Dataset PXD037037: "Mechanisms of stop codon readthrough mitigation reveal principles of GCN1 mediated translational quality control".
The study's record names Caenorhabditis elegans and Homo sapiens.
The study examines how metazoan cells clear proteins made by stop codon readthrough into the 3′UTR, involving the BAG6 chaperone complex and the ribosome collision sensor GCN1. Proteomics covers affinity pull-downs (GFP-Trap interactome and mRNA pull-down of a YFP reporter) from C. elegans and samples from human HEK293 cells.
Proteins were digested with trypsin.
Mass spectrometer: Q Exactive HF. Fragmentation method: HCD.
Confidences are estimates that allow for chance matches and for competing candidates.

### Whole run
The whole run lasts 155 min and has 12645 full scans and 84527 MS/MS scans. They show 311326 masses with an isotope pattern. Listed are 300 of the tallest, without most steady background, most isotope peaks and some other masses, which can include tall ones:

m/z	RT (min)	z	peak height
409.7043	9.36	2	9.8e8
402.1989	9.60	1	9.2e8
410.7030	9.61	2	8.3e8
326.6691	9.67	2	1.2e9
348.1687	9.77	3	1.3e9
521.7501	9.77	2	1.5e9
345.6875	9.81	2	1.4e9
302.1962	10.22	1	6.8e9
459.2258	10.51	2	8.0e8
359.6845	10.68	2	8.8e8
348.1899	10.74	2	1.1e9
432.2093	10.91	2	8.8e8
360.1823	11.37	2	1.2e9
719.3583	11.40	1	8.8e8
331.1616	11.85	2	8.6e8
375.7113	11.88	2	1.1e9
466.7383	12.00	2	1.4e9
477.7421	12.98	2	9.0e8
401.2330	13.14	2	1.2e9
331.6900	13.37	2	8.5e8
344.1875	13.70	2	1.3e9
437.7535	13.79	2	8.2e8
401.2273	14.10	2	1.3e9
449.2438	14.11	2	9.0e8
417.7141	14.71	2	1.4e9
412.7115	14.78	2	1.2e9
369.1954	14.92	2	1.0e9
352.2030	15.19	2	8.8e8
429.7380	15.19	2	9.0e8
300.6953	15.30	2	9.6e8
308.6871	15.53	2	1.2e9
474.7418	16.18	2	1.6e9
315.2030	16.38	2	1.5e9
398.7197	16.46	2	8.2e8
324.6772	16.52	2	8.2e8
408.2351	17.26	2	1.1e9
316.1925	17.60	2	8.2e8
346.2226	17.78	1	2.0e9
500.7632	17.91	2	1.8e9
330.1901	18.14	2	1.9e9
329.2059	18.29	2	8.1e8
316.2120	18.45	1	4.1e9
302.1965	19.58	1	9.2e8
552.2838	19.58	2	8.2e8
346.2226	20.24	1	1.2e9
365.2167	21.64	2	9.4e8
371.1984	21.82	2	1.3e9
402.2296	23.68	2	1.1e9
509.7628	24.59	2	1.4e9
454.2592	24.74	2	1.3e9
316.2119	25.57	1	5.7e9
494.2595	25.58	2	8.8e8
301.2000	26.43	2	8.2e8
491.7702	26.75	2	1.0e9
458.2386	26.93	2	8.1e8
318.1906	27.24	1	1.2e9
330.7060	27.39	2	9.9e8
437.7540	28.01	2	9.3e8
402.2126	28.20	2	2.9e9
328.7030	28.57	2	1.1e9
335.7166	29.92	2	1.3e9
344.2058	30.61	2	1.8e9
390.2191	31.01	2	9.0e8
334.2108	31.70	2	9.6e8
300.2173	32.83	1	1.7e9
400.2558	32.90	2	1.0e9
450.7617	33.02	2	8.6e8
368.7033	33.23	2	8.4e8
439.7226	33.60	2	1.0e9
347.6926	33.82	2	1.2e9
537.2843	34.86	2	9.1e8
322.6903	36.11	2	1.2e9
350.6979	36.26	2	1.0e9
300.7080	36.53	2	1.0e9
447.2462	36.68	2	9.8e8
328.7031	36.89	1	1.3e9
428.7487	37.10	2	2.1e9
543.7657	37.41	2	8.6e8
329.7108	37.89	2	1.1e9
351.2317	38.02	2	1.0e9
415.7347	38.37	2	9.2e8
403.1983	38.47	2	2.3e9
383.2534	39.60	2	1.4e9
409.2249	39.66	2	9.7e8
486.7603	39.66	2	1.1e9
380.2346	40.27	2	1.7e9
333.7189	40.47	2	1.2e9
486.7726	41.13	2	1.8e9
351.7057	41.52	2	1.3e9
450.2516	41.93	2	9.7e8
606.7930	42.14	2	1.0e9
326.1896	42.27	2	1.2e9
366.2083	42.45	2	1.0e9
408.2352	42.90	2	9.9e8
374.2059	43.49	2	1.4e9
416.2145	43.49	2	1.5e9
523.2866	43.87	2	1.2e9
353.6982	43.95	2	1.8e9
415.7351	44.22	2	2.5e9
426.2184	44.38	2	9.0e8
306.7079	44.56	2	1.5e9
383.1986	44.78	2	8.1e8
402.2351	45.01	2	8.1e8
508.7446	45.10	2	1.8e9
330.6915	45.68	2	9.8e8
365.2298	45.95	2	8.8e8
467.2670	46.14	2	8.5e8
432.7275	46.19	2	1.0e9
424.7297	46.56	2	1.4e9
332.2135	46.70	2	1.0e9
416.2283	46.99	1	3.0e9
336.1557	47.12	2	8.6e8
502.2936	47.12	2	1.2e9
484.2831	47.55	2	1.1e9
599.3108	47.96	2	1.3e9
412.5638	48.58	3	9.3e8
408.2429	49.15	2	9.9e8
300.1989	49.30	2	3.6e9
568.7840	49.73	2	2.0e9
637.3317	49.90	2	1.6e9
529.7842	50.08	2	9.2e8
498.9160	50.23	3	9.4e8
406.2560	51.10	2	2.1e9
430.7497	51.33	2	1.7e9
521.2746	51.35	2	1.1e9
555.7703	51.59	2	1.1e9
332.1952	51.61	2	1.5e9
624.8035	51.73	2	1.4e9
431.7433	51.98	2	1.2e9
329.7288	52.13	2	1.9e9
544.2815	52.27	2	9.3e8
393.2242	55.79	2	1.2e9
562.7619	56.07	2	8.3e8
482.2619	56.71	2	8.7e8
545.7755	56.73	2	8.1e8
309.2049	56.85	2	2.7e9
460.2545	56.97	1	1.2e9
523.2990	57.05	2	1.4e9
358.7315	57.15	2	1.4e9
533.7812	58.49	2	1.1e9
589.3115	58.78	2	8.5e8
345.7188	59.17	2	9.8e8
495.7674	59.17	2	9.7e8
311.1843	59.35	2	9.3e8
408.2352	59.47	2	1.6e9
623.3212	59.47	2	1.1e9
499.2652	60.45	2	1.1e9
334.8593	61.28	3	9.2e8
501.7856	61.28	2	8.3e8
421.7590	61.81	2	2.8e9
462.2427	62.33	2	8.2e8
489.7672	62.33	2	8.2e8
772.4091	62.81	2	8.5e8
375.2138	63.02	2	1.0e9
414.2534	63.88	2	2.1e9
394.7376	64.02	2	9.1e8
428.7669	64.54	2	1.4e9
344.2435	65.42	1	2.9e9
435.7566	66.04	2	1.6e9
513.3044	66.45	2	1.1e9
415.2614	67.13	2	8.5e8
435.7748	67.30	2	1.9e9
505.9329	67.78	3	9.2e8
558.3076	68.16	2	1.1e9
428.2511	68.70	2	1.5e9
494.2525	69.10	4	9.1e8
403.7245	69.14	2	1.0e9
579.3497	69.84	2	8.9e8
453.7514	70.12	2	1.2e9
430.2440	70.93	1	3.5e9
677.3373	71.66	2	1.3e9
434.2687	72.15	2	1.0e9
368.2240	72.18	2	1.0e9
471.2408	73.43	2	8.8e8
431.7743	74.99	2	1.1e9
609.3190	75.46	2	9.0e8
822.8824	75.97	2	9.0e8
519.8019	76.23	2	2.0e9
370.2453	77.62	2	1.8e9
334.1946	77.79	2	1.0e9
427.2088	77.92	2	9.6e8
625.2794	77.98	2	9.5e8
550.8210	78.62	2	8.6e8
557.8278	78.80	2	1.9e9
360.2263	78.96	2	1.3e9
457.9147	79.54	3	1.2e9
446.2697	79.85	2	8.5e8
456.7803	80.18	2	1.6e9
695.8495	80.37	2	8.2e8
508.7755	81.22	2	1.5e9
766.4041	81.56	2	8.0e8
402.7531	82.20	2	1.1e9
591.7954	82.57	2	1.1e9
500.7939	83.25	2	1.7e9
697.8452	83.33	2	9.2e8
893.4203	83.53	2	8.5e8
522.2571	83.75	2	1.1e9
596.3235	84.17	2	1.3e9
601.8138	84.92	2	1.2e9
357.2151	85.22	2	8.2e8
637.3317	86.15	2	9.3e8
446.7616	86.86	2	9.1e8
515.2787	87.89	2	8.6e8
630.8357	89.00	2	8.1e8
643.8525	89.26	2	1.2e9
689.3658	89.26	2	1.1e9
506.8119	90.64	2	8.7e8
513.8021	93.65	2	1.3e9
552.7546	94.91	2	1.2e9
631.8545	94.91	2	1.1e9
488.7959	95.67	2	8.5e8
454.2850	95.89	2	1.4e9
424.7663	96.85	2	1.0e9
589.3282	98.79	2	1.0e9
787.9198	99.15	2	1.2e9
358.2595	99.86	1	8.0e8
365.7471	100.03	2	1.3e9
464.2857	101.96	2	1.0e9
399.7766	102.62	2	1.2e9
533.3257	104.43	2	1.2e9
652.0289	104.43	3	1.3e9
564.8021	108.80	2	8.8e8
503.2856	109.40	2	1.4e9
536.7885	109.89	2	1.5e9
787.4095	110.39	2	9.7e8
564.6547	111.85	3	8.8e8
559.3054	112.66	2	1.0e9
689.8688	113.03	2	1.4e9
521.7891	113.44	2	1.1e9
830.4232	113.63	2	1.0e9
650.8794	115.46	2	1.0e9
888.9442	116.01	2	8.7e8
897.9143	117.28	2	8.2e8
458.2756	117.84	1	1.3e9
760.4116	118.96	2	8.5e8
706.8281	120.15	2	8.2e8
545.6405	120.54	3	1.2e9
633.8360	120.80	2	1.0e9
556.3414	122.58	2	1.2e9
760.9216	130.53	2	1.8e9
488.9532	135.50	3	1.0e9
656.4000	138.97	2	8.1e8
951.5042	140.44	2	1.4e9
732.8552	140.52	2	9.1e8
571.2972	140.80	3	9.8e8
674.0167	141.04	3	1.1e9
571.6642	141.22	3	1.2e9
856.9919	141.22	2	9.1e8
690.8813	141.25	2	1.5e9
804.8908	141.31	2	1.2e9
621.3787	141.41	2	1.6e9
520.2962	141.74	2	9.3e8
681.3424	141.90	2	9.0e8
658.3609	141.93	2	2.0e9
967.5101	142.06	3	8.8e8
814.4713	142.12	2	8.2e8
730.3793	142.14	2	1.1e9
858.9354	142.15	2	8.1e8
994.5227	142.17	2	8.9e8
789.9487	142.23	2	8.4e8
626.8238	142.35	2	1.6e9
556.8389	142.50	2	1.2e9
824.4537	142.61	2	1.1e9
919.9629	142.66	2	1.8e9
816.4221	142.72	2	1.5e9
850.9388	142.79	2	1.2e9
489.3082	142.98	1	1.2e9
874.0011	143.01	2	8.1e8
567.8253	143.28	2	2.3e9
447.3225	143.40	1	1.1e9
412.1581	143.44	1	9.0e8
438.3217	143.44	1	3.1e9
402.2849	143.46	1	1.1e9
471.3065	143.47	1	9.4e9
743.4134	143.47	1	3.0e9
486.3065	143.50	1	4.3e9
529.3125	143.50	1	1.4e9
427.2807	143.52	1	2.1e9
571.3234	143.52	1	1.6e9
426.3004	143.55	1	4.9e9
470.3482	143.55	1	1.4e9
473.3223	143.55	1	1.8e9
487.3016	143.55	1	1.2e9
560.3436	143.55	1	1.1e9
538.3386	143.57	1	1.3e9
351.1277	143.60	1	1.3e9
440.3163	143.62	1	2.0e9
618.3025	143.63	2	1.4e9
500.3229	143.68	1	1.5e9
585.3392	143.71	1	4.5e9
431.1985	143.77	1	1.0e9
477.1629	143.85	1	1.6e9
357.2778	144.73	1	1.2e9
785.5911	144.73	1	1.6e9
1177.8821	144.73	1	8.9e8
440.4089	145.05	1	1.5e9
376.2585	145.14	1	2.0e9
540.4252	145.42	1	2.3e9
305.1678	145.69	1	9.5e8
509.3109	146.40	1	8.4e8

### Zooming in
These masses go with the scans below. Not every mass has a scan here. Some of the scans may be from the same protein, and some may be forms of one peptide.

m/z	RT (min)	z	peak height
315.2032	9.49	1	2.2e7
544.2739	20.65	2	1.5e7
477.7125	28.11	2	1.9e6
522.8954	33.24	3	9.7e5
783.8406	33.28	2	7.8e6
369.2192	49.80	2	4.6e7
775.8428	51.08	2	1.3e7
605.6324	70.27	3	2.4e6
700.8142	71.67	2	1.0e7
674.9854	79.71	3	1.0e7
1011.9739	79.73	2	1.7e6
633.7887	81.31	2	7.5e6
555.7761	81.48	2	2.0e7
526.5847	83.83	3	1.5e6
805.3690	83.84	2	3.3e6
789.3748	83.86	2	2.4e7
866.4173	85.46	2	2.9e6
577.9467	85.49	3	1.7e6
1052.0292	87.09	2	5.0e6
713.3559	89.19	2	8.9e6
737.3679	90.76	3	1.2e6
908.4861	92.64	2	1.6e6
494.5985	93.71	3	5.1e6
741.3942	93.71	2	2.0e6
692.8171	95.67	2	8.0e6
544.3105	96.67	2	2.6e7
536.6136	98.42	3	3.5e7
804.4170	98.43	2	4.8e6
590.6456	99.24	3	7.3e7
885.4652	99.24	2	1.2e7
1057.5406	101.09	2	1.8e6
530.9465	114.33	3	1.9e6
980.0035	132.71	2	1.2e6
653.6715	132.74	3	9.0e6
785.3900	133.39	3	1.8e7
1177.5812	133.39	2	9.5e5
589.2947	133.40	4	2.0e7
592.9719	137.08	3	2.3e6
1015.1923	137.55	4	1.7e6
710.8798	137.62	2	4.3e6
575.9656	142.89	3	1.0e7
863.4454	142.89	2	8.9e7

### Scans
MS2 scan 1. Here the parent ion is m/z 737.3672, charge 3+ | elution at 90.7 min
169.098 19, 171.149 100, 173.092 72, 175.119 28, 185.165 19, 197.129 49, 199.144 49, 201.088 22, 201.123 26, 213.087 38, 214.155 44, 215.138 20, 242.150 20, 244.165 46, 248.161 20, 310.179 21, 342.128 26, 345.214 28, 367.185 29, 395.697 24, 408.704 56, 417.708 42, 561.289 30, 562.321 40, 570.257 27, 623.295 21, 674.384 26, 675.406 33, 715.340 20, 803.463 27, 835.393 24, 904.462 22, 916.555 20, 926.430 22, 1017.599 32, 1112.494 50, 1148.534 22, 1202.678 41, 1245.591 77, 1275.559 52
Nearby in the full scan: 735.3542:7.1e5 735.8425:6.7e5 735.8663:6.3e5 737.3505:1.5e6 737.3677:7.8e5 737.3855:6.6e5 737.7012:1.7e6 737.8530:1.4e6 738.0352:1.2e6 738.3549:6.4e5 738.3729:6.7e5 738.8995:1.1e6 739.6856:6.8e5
Putative peptide: QLAEATHTIPDETELTDTPK - high, 90%
From: Transcription termination factor 2 (CELE_F54E12.2, G5EEW5)
Fragment assignments:
a2 214.155
b2 242.150
y2 244.165
internal-PDE 342.128
y3 345.214
b7-H2O++ 367.185
b8-H2O++ 417.708
y5 561.289
y11++ 623.295
y6 674.384
b8-NH3 835.393
y8 904.462
y10 1148.534
y11 1245.591
Probable co-eluting peptide: VVYGENEIEMYK, 2+, precursor 737.35. Ions: b2 199.144, y2 310.179, y4 570.257, y7 926.430, y9 1112.494, y10 1275.559

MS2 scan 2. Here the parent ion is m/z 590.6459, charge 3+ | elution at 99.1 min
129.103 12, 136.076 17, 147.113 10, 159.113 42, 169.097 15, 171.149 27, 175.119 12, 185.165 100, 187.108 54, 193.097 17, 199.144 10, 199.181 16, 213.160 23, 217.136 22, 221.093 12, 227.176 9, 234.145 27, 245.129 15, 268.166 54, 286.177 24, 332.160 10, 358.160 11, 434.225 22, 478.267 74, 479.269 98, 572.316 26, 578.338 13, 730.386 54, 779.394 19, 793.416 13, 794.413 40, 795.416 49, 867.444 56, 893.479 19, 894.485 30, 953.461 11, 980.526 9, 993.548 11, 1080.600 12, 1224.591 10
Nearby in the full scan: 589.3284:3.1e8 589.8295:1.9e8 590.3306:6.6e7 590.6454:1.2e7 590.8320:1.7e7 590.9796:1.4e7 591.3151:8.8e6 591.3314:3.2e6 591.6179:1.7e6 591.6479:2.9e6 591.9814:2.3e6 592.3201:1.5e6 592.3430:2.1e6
Putative peptide: LVGYLDEIHGTPSVNR - high, 90%
From: Probable glycerol-3-phosphate dehydrogenase, mitochondrial (gpdh-3, P90795)
Fragment assignments:
imm Y 136.076
y1 175.119
a2 185.165
b2 213.160
internal-LDE 358.160
y8++ 434.225
y5 572.316
y7 730.386
y14++ 779.394
y8 867.444
y9 980.526
y11 1224.591

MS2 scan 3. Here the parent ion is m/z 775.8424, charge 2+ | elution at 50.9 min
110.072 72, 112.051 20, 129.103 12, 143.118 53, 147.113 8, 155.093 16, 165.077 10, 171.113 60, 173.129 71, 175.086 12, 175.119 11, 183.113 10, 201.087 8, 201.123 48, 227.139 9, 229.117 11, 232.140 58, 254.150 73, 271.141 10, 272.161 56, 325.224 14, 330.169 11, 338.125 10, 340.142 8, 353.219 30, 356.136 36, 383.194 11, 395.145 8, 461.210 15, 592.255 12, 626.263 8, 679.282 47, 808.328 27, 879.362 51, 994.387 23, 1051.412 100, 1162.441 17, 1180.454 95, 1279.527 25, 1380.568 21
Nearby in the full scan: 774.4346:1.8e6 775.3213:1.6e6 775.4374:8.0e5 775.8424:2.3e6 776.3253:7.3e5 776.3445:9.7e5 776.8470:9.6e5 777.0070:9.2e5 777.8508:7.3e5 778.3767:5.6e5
Putative peptide: AVTVEGDAESMNDGR - very high, 99%
From: Probable amino acid transporter skat-1 (skat-1, P34479)
Fragment assignments:
a2 143.118
b2 171.113
internal-VT-CO 173.129
y1 175.119
internal-VT-H2O 183.113
internal-AE 201.087
internal-VT 201.123
internal-VE 229.117
y2 232.140
b3-H2O 254.150
b3 272.161
internal-TVE 330.169
b4-H2O 353.219
y4 461.210
y5 592.255
y6 679.282
y7 808.328
y8 879.362
y9 994.387
y10 1051.412
y11-H2O 1162.441
y11 1180.454
y12 1279.527
y13 1380.568

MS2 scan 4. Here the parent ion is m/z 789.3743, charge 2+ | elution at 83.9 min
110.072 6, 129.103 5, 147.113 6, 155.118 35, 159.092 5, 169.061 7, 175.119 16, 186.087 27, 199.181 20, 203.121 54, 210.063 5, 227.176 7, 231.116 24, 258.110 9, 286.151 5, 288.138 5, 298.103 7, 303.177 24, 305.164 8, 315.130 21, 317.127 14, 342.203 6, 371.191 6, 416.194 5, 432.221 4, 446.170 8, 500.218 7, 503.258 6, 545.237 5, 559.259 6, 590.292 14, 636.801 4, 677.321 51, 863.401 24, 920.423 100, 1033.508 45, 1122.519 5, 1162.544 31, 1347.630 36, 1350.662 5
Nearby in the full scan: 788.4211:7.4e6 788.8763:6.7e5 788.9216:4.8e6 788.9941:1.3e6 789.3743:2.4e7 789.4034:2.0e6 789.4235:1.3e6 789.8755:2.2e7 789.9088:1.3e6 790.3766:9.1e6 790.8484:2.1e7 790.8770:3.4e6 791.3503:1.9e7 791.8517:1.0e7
Putative peptide: VMGQELGWSSAEQR - very high, 99%
From: Probable glycerol-3-phosphate dehydrogenase, mitochondrial (gpdh-3, P90795)
Fragment assignments:
imm W 159.092
y1 175.119
internal-GQ 186.087
a2 203.121
b2 231.116
internal-QE 258.110
y2-NH3 286.151
b3 288.138
y2 303.177
internal-GQE 315.130
internal-MGQ 317.127
internal-QEL 371.191
b4 416.194
y3 432.221
internal-MGQE 446.170
y4 503.258
b5 545.237
y5 590.292
y11-H2O++ 636.801
y6 677.321
y7 863.401
y8 920.423
y9 1033.508
y10 1162.544
y12 1347.630

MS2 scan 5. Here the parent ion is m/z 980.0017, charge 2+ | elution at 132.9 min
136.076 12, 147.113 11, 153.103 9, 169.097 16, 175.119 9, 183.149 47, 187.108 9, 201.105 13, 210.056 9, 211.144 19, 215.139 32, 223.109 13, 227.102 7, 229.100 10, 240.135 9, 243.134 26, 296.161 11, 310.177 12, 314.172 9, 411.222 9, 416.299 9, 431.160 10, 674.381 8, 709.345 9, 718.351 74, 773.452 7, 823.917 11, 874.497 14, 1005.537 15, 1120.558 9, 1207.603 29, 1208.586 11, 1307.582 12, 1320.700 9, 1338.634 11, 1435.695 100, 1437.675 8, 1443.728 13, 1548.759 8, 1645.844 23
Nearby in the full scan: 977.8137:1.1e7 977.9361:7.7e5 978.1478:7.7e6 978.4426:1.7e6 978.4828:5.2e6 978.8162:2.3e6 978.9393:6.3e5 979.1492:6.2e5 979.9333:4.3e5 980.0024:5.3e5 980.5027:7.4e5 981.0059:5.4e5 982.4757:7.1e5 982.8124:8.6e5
Putative peptide: ELAPLPMSDMTVEELRK - very high, 99%
From: Protein vem-1 (vem-1, Q7YZW5)
Fragment assignments:
y1 147.113
internal-AP 169.097
internal-PL-CO 183.149
internal-PM-CO 201.105
internal-PL 211.144
a2 215.139
internal-PM 229.100
b2 243.134
b3-H2O 296.161
b3 314.172
b4 411.222
y3 416.299
internal-PMSD 431.160
y5 674.381
y12-H2O++ 709.345
y12++ 718.351
y6 773.452
y7 874.497
y8 1005.537
y9 1120.558
y10 1207.603
y11 1338.634
y12 1435.695
y13 1548.759
y14 1645.844

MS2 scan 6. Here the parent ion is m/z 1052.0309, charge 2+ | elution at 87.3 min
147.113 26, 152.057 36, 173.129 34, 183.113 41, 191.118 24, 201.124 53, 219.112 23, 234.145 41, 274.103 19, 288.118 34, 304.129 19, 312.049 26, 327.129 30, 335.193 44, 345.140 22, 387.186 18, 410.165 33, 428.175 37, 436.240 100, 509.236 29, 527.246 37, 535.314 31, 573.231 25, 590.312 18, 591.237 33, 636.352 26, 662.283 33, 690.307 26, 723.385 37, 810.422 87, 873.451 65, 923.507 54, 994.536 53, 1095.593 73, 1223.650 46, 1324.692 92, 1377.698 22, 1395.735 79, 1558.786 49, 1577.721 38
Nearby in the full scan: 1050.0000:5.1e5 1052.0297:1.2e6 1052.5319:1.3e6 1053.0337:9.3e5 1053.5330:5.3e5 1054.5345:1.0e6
Putative peptide: VTADGTYATQTALSSTVTTSK - very high, 99%
From: Coatomer subunit beta (copb-1, Q9TYL9)
Fragment assignments:
y1 147.113
a2 173.129
b2-H2O 183.113
b2 201.124
y2 234.145
internal-DGT 274.103
internal-TAD 288.118
y3 335.193
internal-TADG 345.140
b4 387.186
y4 436.240
b6-H2O 527.246
y5 535.314
y6 636.352
b7-H2O 690.307
y7 723.385
y8 810.422
y9 923.507
y10 994.536
y11 1095.593
y12 1223.650
y13 1324.692
y14 1395.735
y15 1558.786

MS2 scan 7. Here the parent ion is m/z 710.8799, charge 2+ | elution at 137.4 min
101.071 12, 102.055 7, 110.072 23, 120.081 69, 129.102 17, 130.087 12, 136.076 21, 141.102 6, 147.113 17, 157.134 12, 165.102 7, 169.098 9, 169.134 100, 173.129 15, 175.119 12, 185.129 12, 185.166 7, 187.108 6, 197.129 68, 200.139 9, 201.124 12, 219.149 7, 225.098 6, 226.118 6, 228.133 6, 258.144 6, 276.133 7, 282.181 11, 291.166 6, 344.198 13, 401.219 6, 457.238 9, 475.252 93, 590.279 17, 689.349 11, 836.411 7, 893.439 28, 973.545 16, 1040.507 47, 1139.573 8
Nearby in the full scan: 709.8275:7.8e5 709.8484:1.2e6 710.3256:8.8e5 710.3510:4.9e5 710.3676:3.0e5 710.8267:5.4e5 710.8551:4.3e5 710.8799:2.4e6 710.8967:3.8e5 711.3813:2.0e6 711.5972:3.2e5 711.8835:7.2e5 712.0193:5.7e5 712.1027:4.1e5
Putative peptide: IAPVFGFVDPSGSK - very high, 99%
From: Sperm-specific class P protein 10 (ssp-10, Q21289) (or a close relative)
Fragment assignments:
imm F 120.081
y1-H2O 129.102
y1-NH3 130.087
internal-AP-CO 141.102
y1 147.113
a2 157.134
internal-AP 169.098
internal-PV-CO 169.134
b2 185.129
internal-PV 197.129
b3 282.181
y3 291.166
internal-PVF 344.198
internal-PVFG 401.219
y5-H2O 457.238
y5 475.252
y6 590.279
y7 689.349
y8 836.411
y9 893.439
y10 1040.507
y11 1139.573

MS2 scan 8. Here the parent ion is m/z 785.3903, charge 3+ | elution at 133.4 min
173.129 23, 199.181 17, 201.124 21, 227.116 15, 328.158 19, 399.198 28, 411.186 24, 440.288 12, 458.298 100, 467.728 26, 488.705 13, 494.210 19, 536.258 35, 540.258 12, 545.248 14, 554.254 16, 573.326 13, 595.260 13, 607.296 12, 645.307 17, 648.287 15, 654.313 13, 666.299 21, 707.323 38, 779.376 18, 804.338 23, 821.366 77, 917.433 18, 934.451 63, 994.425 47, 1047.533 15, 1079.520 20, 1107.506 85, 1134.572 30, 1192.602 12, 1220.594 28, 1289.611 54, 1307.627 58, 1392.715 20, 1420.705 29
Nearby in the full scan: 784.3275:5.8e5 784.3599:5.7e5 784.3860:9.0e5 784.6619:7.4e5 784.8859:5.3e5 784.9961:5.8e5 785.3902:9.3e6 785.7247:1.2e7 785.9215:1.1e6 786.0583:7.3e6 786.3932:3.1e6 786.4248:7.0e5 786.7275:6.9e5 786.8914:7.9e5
Putative peptide: GDTSGAYRDALLSIINGNHATAH - very high, 99%
From: Annexin (nex-1, G5EEA8)
Fragment assignments:
internal-LS-CO 173.129
internal-LS 201.124
y2 227.116
y3 328.158
y4 399.198
y8++ 411.186
y9++ 467.728
b10-H2O++ 488.705
y5 536.258
b11-H2O++ 545.248
b11++ 554.254
b13-H2O++ 645.307
b13++ 654.313
y7 707.323
p-H2O+++ 779.376
y8-NH3 804.338
y8 821.366
y9-NH3 917.433
y9 934.451
b10 994.425
y10 1047.533
a11 1079.520
b11 1107.506
y11 1134.572
a12 1192.602
b12 1220.594
b13-H2O 1289.611
b13 1307.627
a14 1392.715
b14 1420.705

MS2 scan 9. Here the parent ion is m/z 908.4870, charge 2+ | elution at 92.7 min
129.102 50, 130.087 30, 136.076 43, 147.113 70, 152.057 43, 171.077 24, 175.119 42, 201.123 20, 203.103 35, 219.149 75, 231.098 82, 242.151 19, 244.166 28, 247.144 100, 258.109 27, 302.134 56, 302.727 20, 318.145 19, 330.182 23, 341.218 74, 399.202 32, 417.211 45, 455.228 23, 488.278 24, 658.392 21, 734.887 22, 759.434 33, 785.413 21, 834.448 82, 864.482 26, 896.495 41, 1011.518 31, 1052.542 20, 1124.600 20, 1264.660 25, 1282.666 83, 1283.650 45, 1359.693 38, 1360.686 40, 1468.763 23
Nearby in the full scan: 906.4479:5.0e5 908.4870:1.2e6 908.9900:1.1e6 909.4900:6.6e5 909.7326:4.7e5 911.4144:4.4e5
Putative peptide: VFTSVGTLDHTGIQNVK - very high, 99%
From: LYSozyme (lys-10, O61518)
Fragment assignments:
y1-H2O 129.102
y1-NH3 130.087
y1 147.113
a2 219.149
internal-IQ 242.151
b2 247.144
b3-H2O 330.182
b4-H2O 417.211
y4 488.278
y6 658.392
y14++ 734.887
y7 759.434
y15++ 785.413
y8 896.495
y9 1011.518
y10 1124.600
y12-H2O 1264.660
y12 1282.666
y14 1468.763

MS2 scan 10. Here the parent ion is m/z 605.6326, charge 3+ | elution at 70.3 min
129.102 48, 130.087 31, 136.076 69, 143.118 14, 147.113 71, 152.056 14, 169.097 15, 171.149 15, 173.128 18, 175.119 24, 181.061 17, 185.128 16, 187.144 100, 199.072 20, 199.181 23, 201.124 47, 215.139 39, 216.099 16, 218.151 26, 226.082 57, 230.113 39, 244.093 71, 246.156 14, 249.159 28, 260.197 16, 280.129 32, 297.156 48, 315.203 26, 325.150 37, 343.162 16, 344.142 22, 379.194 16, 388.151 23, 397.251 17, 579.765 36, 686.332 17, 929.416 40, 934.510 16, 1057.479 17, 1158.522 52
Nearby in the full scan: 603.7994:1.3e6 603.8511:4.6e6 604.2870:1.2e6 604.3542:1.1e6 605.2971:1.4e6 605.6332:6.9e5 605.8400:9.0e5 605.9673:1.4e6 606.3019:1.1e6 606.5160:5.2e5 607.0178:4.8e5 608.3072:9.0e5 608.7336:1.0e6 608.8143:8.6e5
Putative peptide: unidentified

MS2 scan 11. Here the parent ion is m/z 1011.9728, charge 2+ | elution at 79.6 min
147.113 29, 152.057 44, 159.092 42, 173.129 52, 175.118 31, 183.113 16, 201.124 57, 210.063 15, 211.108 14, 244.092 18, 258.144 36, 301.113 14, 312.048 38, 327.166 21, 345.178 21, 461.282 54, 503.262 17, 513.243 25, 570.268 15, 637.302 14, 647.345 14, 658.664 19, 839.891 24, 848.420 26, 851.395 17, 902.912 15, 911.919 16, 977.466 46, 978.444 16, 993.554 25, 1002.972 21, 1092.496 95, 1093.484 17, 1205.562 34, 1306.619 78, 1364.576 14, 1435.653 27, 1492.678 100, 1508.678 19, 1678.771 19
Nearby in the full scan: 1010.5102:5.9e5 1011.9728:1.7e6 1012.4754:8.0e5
Putative peptide: SLGSWGETIDESNADSARK - very high, 99%
From: 2-hydroxyacyl-CoA lyase 2 (T26C12.1, O61856)
Fragment assignments:
y1 147.113
imm W 159.092
a2 173.129
b2-H2O 183.113
b2 201.124
b3 258.144
internal-NAD 301.113
b4-H2O 327.166
b4 345.178
y4 461.282
b5-H2O 513.243
b6-H2O 570.268
y6 647.345
y15++ 839.891
y8 848.420
y17-H2O++ 902.912
y17++ 911.919
y9 977.466
p-H2O++ 1002.972
y10 1092.496
y11 1205.562
y12 1306.619
y13 1435.653
y14 1492.678
y15 1678.771

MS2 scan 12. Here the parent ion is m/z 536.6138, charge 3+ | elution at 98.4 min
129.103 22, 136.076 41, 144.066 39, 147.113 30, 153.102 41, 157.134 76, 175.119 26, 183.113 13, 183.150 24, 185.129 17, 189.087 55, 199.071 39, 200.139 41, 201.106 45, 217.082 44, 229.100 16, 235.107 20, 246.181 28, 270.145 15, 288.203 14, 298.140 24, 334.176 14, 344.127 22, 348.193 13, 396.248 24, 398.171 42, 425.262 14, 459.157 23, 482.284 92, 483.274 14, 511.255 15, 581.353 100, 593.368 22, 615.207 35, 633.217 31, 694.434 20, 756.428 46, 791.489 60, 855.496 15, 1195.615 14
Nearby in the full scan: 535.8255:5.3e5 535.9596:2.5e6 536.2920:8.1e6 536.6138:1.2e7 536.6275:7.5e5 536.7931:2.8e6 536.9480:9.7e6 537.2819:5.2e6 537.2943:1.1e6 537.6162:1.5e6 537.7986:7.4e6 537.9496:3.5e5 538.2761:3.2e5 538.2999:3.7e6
Putative peptide: ALPMDDSSPIVGHIR - very high, 99%
From: Coatomer subunit beta (copb-1, Q9TYL9)
Fragment assignments:
a2 157.134
y1 175.119
b2 185.129
y2 288.203
internal-PMD 344.127
y7++ 396.248
y3 425.262
internal-PMDD 459.157
y4 482.284
y5 581.353
internal-PMDDSS 633.217
y6 694.434
y7 791.489
y11 1195.615

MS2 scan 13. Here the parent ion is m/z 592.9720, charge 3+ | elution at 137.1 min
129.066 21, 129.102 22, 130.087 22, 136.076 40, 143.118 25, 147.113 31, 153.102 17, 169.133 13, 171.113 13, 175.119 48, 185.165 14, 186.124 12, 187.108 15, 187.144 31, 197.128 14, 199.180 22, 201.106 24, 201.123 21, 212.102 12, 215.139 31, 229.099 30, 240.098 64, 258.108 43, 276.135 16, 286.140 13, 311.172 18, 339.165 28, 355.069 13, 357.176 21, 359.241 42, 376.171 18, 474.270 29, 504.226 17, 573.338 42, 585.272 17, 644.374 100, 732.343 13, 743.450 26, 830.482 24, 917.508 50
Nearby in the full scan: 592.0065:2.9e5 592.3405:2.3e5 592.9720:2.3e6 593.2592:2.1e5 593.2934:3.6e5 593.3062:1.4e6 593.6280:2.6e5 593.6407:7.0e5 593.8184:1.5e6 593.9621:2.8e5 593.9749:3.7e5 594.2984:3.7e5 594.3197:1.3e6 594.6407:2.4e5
Putative peptide: EQVPMFQSSVAVDLAR - very high, 99%
From: 2-hydroxyacyl-CoA lyase 2 (T26C12.1, O61856)
Fragment assignments:
internal-VA-CO 143.118
internal-VP-CO 169.133
internal-VA 171.113
y1 175.119
internal-SV 187.108
internal-VP 197.128
internal-PM-CO 201.106
internal-PM 229.099
b2-H2O 240.098
b2 258.108
internal-FQ 276.135
internal-AVD 286.140
b3-H2O 339.165
b3 357.176
y3 359.241
internal-PMF 376.171
y4 474.270
internal-PMFQ 504.226
y5 573.338
b5 585.272
y6 644.374
b6 732.343
y7 743.450
y8 830.482
y9 917.508

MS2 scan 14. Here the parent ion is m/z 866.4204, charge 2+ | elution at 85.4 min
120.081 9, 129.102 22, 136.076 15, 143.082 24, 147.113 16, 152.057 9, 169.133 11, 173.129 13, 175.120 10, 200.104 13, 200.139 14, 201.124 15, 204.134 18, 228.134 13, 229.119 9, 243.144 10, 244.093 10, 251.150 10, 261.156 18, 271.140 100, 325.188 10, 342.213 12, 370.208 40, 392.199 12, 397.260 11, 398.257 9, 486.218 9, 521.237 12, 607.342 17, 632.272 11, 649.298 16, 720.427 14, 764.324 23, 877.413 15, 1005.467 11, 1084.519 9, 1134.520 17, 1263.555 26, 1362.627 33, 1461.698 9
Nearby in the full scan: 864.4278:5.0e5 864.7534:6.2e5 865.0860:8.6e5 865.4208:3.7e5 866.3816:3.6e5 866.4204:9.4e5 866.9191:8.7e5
Putative peptide: AAQVVEEQIDQEMNK - very high, 99%
From: Thioredoxin domain-containing protein 9 (txdc-9, Q11183)
Fragment assignments:
y1-H2O 129.102
b2 143.082
y1 147.113
internal-AQ 200.104
internal-QV-CO 200.139
internal-VE-CO 201.124
internal-QV 228.134
internal-VE 229.119
a3 243.144
internal-DQ 244.093
y2 261.156
b3 271.140
a4 342.213
b4 370.208
y3 392.199
internal-VEEQ 486.218
y4 521.237
y10++ 632.272
y5 649.298
y6 764.324
y7 877.413
y8 1005.467
y9 1134.520
y10 1263.555
y11 1362.627
y12 1461.698

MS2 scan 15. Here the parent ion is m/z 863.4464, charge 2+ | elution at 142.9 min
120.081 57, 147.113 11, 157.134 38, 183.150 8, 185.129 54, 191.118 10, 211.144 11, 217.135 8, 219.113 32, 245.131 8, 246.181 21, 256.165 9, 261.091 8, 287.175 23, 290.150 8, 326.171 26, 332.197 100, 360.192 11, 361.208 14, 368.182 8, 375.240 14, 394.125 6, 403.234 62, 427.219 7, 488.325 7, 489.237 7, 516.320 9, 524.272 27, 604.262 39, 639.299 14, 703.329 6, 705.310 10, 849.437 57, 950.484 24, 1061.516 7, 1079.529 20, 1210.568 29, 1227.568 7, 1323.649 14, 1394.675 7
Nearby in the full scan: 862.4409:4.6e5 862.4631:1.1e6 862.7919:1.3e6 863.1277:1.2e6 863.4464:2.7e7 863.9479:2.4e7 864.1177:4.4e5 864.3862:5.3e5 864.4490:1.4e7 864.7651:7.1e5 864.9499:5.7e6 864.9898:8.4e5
Putative peptide: AIFALMETPLDYDVK - very high, 99%
From: Annexin (nex-1, G5EEA8)
Fragment assignments:
imm F 120.081
y1 147.113
a2 157.134
internal-PL-CO 183.150
b2 185.129
internal-FA-CO 191.118
internal-PL 211.144
internal-LM-CO 217.135
internal-FA 219.113
internal-LM 245.131
y2 246.181
internal-ME 261.091
internal-PLD 326.171
b3 332.197
y3 361.208
a4 375.240
internal-DYD 394.125
b4 403.234
internal-TPLD 427.219
a5 488.325
internal-PLDY 489.237
b5 516.320
y4 524.272
internal-PLDYD 604.262
y5 639.299
internal-PLDYDV 703.329
y7 849.437
y8 950.484
y9-H2O 1061.516
y9 1079.529
y10 1210.568
y11 1323.649

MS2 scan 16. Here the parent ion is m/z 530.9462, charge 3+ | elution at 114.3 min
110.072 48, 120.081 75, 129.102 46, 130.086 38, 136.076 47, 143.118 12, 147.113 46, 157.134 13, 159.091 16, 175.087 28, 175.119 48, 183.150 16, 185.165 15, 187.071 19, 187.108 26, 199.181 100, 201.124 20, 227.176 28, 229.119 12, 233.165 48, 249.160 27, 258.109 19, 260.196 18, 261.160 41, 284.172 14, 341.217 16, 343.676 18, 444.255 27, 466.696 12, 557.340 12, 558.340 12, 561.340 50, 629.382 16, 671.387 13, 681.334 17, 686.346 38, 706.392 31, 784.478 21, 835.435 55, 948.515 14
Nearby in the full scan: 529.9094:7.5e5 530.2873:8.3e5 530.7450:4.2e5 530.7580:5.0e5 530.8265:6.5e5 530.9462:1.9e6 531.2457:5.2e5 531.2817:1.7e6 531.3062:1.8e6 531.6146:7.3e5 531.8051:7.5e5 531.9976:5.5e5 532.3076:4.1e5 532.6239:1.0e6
Putative peptide: unidentified

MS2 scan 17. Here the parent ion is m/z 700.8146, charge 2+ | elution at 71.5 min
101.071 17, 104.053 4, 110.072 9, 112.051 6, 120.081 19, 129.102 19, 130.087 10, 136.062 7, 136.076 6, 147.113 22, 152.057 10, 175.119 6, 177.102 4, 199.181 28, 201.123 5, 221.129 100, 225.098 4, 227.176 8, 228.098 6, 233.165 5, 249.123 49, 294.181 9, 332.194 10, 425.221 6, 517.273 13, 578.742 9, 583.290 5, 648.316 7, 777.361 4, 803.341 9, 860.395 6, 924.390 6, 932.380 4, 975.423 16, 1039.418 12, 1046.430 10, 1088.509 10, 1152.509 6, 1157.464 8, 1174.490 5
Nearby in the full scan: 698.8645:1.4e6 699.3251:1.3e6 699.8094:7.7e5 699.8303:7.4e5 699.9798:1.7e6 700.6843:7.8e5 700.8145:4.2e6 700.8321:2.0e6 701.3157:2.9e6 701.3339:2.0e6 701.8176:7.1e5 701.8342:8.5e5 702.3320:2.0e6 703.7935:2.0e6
Putative peptide: TFIDM[+15.9949]EMGQNAK - very high, 98%
From: Probable glycerol-3-phosphate dehydrogenase, mitochondrial (gpdh-3, P90795)
Fragment assignments:
imm Q 101.071
imm M 104.053
imm F 120.081
y1-H2O 129.102
y1-NH3 130.087
y1 147.113
y2-NH3 201.123
a2 221.129
b2 249.123
y3 332.194
y5 517.273
y6 648.316
y7 777.361
y8-CH4SO 860.395
y8 924.390
y9-CH4SO 975.423
y9 1039.418
y10-CH4SO 1088.509
y10 1152.509

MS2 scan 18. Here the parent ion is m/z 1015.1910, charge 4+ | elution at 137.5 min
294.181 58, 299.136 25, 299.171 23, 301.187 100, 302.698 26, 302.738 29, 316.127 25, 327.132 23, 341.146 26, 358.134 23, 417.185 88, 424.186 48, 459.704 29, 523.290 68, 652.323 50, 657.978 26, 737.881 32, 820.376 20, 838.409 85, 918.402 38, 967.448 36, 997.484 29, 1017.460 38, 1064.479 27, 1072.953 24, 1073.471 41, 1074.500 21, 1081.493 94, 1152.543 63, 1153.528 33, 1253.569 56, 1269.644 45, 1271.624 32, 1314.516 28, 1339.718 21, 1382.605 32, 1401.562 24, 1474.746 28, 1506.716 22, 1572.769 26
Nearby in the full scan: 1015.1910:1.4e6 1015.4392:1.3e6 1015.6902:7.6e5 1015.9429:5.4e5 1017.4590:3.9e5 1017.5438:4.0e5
Putative peptide: ALGTM[+15.9949]DQNAVSSEWDDHTGISADEQETANEWETQFK picked at isotope +1 - high, 90%
From: Protein vem-1 (vem-1, Q7YZW5)
Fragment assignments:
y2 294.181
internal-EW 316.127
internal-DQN 358.134
y4 523.290
y5 652.323
y13++ 820.376
y6 838.409
b9 918.402
y7 967.448
b10 1017.460
y8-NH3 1064.479
b20++ 1072.953
y8 1081.493
y9 1152.543
y10 1253.569
y11 1382.605

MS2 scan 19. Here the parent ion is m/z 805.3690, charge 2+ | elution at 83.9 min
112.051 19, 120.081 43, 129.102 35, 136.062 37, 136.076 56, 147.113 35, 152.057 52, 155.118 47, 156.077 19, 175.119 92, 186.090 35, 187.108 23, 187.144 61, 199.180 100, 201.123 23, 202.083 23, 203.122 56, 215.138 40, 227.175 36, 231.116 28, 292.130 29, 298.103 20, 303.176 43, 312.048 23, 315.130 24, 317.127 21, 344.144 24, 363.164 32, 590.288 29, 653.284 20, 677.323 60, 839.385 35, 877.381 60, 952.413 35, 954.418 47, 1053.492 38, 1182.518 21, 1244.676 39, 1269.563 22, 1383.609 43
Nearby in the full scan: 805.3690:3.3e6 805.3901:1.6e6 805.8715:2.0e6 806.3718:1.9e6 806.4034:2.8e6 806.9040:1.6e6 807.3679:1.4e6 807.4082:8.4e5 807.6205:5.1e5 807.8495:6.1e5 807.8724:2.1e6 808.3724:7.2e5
Putative peptide: VMGQELGW[+31.9898]SSAEQR - low, 40%
From: Probable glycerol-3-phosphate dehydrogenase, mitochondrial (gpdh-3, P90795), if the peptide is right
Fragment assignments:
y1 175.119
a2 203.122
b2 231.116
y2 303.176
internal-GQE 315.130
internal-MGQ 317.127
y5 590.288
y11-NH3++ 653.284
y6 677.323
y7-H2O 877.381
y8 952.413

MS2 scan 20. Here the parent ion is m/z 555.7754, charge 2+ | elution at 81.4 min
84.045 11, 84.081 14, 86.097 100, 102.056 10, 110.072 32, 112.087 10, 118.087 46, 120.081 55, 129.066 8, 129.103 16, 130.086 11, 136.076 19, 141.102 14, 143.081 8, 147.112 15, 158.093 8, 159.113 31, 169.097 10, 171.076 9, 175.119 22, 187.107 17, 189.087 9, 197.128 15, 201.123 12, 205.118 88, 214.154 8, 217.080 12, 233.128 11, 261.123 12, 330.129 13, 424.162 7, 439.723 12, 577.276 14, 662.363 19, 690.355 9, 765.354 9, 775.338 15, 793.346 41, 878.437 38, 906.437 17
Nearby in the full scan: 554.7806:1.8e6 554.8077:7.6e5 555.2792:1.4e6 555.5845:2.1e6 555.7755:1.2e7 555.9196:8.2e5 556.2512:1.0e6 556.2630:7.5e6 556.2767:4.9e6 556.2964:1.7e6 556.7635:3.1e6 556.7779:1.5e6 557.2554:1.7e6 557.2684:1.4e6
Putative peptide: TDFREGSISV - high, 90%
From: 2-hydroxyacyl-CoA lyase 2 (T26C12.1, O61856)
Fragment assignments:
imm E-H2O 84.045
imm L/I 86.097
imm E 102.056
imm R-NH3 112.087
y1 118.087
imm F 120.081
y2-H2O 187.107
a2 189.087
internal-SI 201.123
y2 205.118
b2 217.080
a7 765.354
b7-H2O 775.338
b7 793.346
a8 878.437
b8 906.437

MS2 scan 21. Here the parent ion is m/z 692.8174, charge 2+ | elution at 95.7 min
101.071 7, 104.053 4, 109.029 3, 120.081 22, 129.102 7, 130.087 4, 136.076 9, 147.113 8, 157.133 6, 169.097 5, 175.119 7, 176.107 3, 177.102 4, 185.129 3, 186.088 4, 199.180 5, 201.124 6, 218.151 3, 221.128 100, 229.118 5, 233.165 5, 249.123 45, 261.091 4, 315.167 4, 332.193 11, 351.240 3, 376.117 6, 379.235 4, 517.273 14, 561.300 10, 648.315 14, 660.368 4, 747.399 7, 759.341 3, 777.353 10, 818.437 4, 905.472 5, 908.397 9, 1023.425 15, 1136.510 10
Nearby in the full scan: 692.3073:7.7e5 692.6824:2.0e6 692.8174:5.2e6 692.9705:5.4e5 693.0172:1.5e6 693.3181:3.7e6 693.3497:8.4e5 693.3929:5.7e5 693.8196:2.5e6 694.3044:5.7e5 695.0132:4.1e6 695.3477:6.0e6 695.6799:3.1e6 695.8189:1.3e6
Against scan 17, this peptide measures about 15.99 Da lighter. Shared peaks include scan 17's b2, y1, y3, y5, y6 and y7. Moved by the same mass: that scan's y8 to 908.397, y9 to 1023.425, y10 to 1136.510.
Putative peptide: TFIDMEMGQNAK - very high, 99%
From: Probable glycerol-3-phosphate dehydrogenase, mitochondrial (gpdh-3, P90795)
Fragment assignments:
imm Q 101.071
imm M 104.053
imm F 120.081
y1-H2O 129.102
y1-NH3 130.087
y1 147.113
internal-GQ 186.088
y2-NH3 201.124
y2 218.151
a2 221.128
internal-ID 229.118
b2 249.123
internal-ME 261.091
y3-NH3 315.167
y3 332.193
internal-DME 376.117
y5 517.273
y6 648.315
y7-H2O 759.341
y7 777.353
y8 908.397
y9 1023.425
y10 1136.510

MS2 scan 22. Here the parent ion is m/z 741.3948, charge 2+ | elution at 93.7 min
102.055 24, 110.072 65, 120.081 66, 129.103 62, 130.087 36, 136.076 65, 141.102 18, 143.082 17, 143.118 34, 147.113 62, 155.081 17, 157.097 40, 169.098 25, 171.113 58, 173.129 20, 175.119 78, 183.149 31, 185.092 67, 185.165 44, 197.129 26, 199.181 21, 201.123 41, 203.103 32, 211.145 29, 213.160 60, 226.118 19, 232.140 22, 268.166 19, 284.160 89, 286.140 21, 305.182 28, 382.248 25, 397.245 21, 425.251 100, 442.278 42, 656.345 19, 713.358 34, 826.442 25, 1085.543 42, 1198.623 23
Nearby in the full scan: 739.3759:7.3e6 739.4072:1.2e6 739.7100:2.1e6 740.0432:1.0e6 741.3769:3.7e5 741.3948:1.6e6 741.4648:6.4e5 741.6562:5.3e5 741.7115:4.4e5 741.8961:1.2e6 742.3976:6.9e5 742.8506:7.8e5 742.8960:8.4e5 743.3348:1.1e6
Putative peptide: SPVIC[+57.0215]VLGHVDTGK - very high, 99%
From: Eukaryotic translation initiation factor 5B (iffb-1, G5EGT7)
Fragment assignments:
imm H 110.072
y1-H2O 129.103
y1-NH3 130.087
y1 147.113
a2 157.097
b2 185.092
b3 284.160
y3 305.182
b4 397.245
b6 656.345
y7 713.358
b8 826.442
y10 1085.543
y11 1198.623

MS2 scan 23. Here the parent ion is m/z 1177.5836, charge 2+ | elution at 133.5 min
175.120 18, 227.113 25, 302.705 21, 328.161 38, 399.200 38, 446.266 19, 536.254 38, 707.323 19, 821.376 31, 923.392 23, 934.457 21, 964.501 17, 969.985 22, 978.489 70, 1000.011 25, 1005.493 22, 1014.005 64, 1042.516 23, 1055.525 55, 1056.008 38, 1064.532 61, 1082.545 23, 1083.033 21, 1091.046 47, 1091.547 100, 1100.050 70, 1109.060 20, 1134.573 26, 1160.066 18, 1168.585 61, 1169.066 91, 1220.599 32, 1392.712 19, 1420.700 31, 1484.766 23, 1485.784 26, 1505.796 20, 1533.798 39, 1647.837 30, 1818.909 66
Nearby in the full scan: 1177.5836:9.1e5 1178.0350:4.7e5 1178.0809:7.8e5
Same neutral mass as scan 8, in a different charge state and at about the same time. Shared peaks include scan 8's y2, y3, y4, y5, y7, y8, y9 and y11.
Putative peptide: GDTSGAYRDALLSIINGNHATAH - very high, 99%
From: Annexin (nex-1, G5EEA8)
Fragment assignments:
y2 227.113
y3 328.161
y4 399.200
y5 536.254
y7 707.323
y8 821.376
b9 923.392
y9 934.457
b19-NH3++ 969.985
b19++ 978.489
b20-NH3++ 1005.493
b20++ 1014.005
b21-H2O++ 1055.525
b21-NH3++ 1056.008
b21++ 1064.532
y21-H2O++ 1082.545
y21-NH3++ 1083.033
b22-H2O++ 1091.046
y21++ 1091.547
b22++ 1100.050
y11 1134.573
p-H2O++ 1168.585
p-NH3++ 1169.066
b12 1220.599
a14 1392.712
b14 1420.700
a15 1505.796
b15 1533.798
b16 1647.837
b18 1818.909

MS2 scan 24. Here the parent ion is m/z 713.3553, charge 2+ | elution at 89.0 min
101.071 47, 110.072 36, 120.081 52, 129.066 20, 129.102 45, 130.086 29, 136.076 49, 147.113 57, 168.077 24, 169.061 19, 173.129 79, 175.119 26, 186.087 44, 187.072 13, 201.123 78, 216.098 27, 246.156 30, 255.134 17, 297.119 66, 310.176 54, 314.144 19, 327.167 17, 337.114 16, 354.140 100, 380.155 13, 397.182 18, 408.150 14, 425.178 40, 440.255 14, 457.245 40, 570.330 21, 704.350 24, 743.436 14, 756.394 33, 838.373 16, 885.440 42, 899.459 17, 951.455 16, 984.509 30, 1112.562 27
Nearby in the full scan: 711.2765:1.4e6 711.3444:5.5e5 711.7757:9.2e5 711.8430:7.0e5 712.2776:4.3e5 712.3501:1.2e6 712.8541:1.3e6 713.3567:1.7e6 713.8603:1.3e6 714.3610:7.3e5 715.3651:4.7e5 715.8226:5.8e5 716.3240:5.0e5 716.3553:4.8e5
Putative peptide: TNSYDTPLGTLDK picked at isotope +1 - low, 55%
From: SNU (Yeast Small NUclear ribonucleoprotein associated) homolog (snu-66, O01524), if the peptide is right
Fragment assignments:
y1-H2O 129.102
y1-NH3 130.086
imm Y 136.076
y1 147.113
b2 216.098
p-NH3++ 704.350
y7 743.436

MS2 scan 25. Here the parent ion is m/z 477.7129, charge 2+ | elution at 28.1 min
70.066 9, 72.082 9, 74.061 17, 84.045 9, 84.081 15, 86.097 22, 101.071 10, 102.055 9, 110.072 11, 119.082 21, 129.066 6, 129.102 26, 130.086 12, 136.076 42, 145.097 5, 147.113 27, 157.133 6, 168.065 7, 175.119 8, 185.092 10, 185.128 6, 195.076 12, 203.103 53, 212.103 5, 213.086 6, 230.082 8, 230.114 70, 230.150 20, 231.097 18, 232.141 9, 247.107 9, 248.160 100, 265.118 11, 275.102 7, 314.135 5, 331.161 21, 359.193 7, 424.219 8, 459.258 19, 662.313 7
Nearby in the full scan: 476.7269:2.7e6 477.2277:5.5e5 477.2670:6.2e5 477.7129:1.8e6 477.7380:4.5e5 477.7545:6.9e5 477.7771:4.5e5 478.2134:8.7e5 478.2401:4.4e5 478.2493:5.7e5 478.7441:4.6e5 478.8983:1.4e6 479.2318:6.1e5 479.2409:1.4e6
Putative peptide: YEDSIDGR - high, 90%
From: Zygote defective protein 12 (zyg-12, Q23529)
Fragment assignments:
imm E-H2O 84.045
imm L/I 86.097
imm E 102.055
imm Y 136.076
y1 175.119
y2 232.141
a2 265.118
b2-H2O 275.102
y6 662.313

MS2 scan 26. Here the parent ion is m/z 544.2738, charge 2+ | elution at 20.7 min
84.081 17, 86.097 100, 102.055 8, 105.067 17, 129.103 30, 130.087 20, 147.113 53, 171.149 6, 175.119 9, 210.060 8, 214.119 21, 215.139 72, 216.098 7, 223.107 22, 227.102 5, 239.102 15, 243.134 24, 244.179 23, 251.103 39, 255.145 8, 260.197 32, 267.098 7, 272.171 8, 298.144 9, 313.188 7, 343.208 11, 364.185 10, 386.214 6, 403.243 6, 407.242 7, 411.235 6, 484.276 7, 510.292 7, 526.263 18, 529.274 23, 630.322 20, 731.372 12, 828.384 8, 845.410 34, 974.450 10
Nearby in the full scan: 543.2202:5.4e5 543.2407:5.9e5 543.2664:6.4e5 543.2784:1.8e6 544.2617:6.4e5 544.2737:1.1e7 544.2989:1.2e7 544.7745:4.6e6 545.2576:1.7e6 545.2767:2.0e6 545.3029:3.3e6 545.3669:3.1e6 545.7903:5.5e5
Putative peptide: IENTTGEAPR - very high, 99%
From: Eukaryotic translation initiation factor 5B (iffb-1, G5EGT7)
Fragment assignments:
imm L/I 86.097
imm E 102.055
y1 175.119
a2 215.139
internal-NT 216.098
b2 243.134
y2-NH3 255.145
y2 272.171
y3 343.208
y5 529.274
y6 630.322
y7 731.372
y8-NH3 828.384
y8 845.410
y9 974.450

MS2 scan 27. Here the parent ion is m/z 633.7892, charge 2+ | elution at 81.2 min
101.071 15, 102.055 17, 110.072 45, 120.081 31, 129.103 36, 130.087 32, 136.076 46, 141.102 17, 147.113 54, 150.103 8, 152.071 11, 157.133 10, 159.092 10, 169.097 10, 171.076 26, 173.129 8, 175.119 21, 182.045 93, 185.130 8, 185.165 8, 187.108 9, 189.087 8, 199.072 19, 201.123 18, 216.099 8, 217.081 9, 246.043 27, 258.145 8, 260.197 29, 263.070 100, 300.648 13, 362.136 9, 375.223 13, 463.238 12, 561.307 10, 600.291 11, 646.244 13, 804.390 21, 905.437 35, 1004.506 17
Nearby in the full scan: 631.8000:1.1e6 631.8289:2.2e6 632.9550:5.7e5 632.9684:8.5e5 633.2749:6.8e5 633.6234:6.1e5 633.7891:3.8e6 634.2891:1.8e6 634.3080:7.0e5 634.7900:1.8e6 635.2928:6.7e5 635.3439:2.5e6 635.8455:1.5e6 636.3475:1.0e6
Putative peptide: DM[+15.9949]VTGGEWDIK - very high, 99%
From: Probable glycerol-3-phosphate dehydrogenase, mitochondrial (gpdh-3, P90795)
Fragment assignments:
imm E 102.055
y1-H2O 129.103
y1-NH3 130.087
y1 147.113
imm W 159.092
b2-CH4SO 199.072
internal-TGG 216.099
internal-VTG 258.145
y2 260.197
b2 263.070
b3 362.136
y3 375.223
y4 561.307
y7 804.390
y8 905.437
y9 1004.506

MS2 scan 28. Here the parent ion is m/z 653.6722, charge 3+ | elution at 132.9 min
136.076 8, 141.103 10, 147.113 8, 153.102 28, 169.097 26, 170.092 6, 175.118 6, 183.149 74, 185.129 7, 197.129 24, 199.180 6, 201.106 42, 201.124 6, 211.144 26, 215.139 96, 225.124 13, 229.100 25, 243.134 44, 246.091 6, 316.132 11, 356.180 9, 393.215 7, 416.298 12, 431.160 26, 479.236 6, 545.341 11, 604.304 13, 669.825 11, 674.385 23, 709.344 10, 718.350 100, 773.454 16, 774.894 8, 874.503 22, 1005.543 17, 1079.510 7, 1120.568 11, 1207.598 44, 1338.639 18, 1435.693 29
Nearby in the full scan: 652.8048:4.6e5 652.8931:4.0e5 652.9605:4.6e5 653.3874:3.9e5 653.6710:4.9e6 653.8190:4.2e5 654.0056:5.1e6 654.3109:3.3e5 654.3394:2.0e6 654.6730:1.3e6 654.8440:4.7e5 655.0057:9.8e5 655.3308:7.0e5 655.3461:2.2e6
The same neutral mass as scan 5, at another charge and at about the same time. The peaks in common include that scan's y6, y7, y8, y9, y10, y11, y12 and y12++.
Putative peptide: ELAPLPMSDMTVEELRK - very high, 99%
From: Protein vem-1 (vem-1, Q7YZW5)
Fragment assignments:
internal-AP-CO 141.103
y1 147.113
internal-AP 169.097
internal-PL-CO 183.149
internal-LA 185.129
internal-PM-CO 201.106
internal-TV 201.124
internal-PL 211.144
a2 215.139
b2-H2O 225.124
internal-PM 229.100
b2 243.134
internal-PMS 316.132
b4-H2O 393.215
y3 416.298
internal-PMSD 431.160
y4 545.341
y10++ 604.304
y11++ 669.825
y5 674.385
y12-H2O++ 709.344
y12++ 718.350
y6 773.454
y13++ 774.894
y7 874.503
y8 1005.543
y9 1120.568
y10 1207.598
y11 1338.639
y12 1435.693

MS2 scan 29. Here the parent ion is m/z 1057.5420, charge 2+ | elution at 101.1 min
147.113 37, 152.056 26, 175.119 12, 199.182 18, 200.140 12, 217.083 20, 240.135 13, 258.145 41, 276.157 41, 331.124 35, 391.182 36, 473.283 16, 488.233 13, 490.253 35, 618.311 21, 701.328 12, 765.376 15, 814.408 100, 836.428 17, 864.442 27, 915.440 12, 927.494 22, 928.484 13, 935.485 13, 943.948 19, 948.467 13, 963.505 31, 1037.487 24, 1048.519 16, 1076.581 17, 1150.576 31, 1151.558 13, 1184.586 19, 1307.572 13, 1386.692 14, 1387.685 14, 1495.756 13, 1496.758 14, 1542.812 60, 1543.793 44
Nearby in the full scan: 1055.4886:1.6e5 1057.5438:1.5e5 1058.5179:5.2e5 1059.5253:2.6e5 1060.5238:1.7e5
Putative peptide: LLGSGNGQHVLSNAFQVDEK picked at isotope +1 - very high, 99%
From: 2-hydroxyacyl-CoA lyase 2 (T26C12.1, O61856)
Fragment assignments:
y1 147.113
a2 199.182
y2-H2O 258.145
y2 276.157
y3 391.182
y4 490.253
y5 618.311
y6 765.376
y7 836.428
b9 864.442
y17++ 915.440
y18++ 943.948
b10 963.505
y9 1037.487
p-NH3++ 1048.519
b11 1076.581
y10 1150.576
y12 1386.692
y12 13C 1387.685
b15 1495.756
y13-H2O 1496.758

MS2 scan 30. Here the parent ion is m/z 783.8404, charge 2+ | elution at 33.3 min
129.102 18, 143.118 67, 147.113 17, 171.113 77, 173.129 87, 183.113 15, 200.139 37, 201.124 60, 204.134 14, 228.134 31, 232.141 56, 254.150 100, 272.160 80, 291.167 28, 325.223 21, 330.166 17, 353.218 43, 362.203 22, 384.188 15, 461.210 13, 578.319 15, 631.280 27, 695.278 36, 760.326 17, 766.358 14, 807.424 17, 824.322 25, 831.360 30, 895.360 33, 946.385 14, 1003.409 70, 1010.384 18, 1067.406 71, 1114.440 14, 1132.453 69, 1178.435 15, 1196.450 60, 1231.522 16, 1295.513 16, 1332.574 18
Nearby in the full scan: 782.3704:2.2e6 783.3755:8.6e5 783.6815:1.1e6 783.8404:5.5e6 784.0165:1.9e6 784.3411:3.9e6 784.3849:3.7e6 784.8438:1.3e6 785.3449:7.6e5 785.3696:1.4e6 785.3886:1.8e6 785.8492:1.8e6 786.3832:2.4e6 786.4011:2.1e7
Against scan 3, the neutral mass is about 16.00 Da heavier. The peaks in common include scan 3's b2, b3, y2 and y4. Moved by the same mass: that scan's y6 to 695.278, y7 to 824.322, y8 to 895.360, y9 to 1010.384, y10 to 1067.406.
Putative peptide: AVTVEGDAESM[+15.9949]NDGR - very high, 99%
From: Probable amino acid transporter skat-1 (skat-1, P34479)
Fragment assignments:
a2 143.118
b2 171.113
internal-VT-CO 173.129
internal-VT-H2O 183.113
internal-VT 201.124
y2 232.141
b3-H2O 254.150
b3 272.160
internal-TVE 330.166
b4-H2O 353.218
y4 461.210
y6-CH4SO 631.280
y6 695.278
y7-CH4SO 760.326
y7 824.322
y8-CH4SO 831.360
y8 895.360
y9-CH4SO 946.385
y10-CH4SO 1003.409
y9 1010.384
y10 1067.406
y11-CH4SO 1132.453
y11-H2O 1178.435
y11 1196.450
y12-CH4SO 1231.522
y12 1295.513
y13-CH4SO 1332.574

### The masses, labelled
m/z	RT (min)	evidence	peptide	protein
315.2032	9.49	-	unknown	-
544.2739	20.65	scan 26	IENTTGEAPR	iffb-1
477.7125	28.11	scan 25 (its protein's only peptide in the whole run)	YEDSIDGR	zyg-12 (rests on one peptide)
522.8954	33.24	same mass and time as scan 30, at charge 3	AVTVEGDAESM[+15.9949]NDGR	skat-1
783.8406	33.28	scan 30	AVTVEGDAESM[+15.9949]NDGR	skat-1
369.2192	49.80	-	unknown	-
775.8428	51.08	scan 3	AVTVEGDAESMNDGR	skat-1
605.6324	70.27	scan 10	unknown	-
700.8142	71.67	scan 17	TFIDM[+15.9949]EMGQNAK	gpdh-3
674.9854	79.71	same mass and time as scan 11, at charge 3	SLGSWGETIDESNADSARK	T26C12.1
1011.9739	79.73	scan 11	SLGSWGETIDESNADSARK	T26C12.1
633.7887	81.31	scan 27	DM[+15.9949]VTGGEWDIK	gpdh-3
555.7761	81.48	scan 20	TDFREGSISV	T26C12.1
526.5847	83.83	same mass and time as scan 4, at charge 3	VMGQELGWSSAEQR	gpdh-3
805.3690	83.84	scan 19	VMGQELGW[+31.9898]SSAEQR (only a guess)	gpdh-3, if the peptide is right
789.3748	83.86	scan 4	VMGQELGWSSAEQR	gpdh-3
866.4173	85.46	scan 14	AAQVVEEQIDQEMNK	txdc-9
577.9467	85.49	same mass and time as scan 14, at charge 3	AAQVVEEQIDQEMNK	txdc-9
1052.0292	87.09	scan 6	VTADGTYATQTALSSTVTTSK	copb-1
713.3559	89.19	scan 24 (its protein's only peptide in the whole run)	TNSYDTPLGTLDK picked at isotope +1 (uncertain)	snu-66, if the peptide is right (rests on one peptide)
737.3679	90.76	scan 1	QLAEATHTIPDETELTDTPK	Transcription termination factor 2 (G5EEW5)
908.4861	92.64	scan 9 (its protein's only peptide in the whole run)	VFTSVGTLDHTGIQNVK	lys-10 (rests on one peptide)
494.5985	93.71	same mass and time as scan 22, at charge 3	SPVIC[+57.0215]VLGHVDTGK	iffb-1
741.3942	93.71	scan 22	SPVIC[+57.0215]VLGHVDTGK	iffb-1
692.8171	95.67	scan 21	TFIDMEMGQNAK	gpdh-3
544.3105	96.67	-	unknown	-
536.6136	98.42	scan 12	ALPMDDSSPIVGHIR	copb-1
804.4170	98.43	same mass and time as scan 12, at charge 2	ALPMDDSSPIVGHIR	copb-1
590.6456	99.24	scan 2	LVGYLDEIHGTPSVNR	gpdh-3
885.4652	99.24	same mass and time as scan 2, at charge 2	LVGYLDEIHGTPSVNR	gpdh-3
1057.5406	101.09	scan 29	LLGSGNGQHVLSNAFQVDEK picked at isotope +1	T26C12.1
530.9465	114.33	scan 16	unknown	-
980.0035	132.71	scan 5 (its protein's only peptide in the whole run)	ELAPLPMSDMTVEELRK	vem-1 (rests on one peptide)
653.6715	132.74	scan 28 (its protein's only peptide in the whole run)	ELAPLPMSDMTVEELRK	vem-1 (rests on one peptide)
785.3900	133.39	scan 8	GDTSGAYRDALLSIINGNHATAH	nex-1
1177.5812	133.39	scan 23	GDTSGAYRDALLSIINGNHATAH	nex-1
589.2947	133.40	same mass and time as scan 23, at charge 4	GDTSGAYRDALLSIINGNHATAH	nex-1
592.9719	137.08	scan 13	EQVPMFQSSVAVDLAR	T26C12.1
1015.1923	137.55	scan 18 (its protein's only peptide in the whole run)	ALGTM[+15.9949]DQNAVSSEWDDHTGISADEQETANEWETQFK picked at isotope +1	vem-1 (rests on one peptide)
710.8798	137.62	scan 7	IAPVFGFVDPSGSK	ssp-10 (or a close relative)
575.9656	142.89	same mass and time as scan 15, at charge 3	AIFALMETPLDYDVK	nex-1
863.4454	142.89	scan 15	AIFALMETPLDYDVK	nex-1

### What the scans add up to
- Scans 2, 4, 17, 21 and 27: 4 peptides of Probable glycerol-3-phosphate dehydrogenase, mitochondrial (gpdh-3, P90795). These scans cover residues 272-282, 578-591, 599-610 and 702-717 of its 722 residues. Scan 19 may belong here too.
- Scans 5, 18 and 28: 2 peptides of Protein vem-1 (vem-1, Q7YZW5). These scans cover residues 41-57 and 101-136 of its 183 residues.
- Scans 6 and 12: 2 peptides of Coatomer subunit beta (copb-1, Q9TYL9). These scans cover residues 515-535 and 923-937 of its 971 residues.
- Scans 8, 15 and 23: 2 peptides of Annexin (nex-1, G5EEA8). These scans cover residues 77-91 and 300-322 of its 322 residues.
- Scans 11, 13, 20 and 29: 4 peptides of 2-hydroxyacyl-CoA lyase 2 (T26C12.1, O61856). These scans cover residues 34-53, 564-579, 588-606 and 631-640 of its 640 residues.
- Scans 22 and 26: 2 peptides of Eukaryotic translation initiation factor 5B (iffb-1, G5EGT7). These scans cover residues 484-497 and 1015-1024 of its 1074 residues.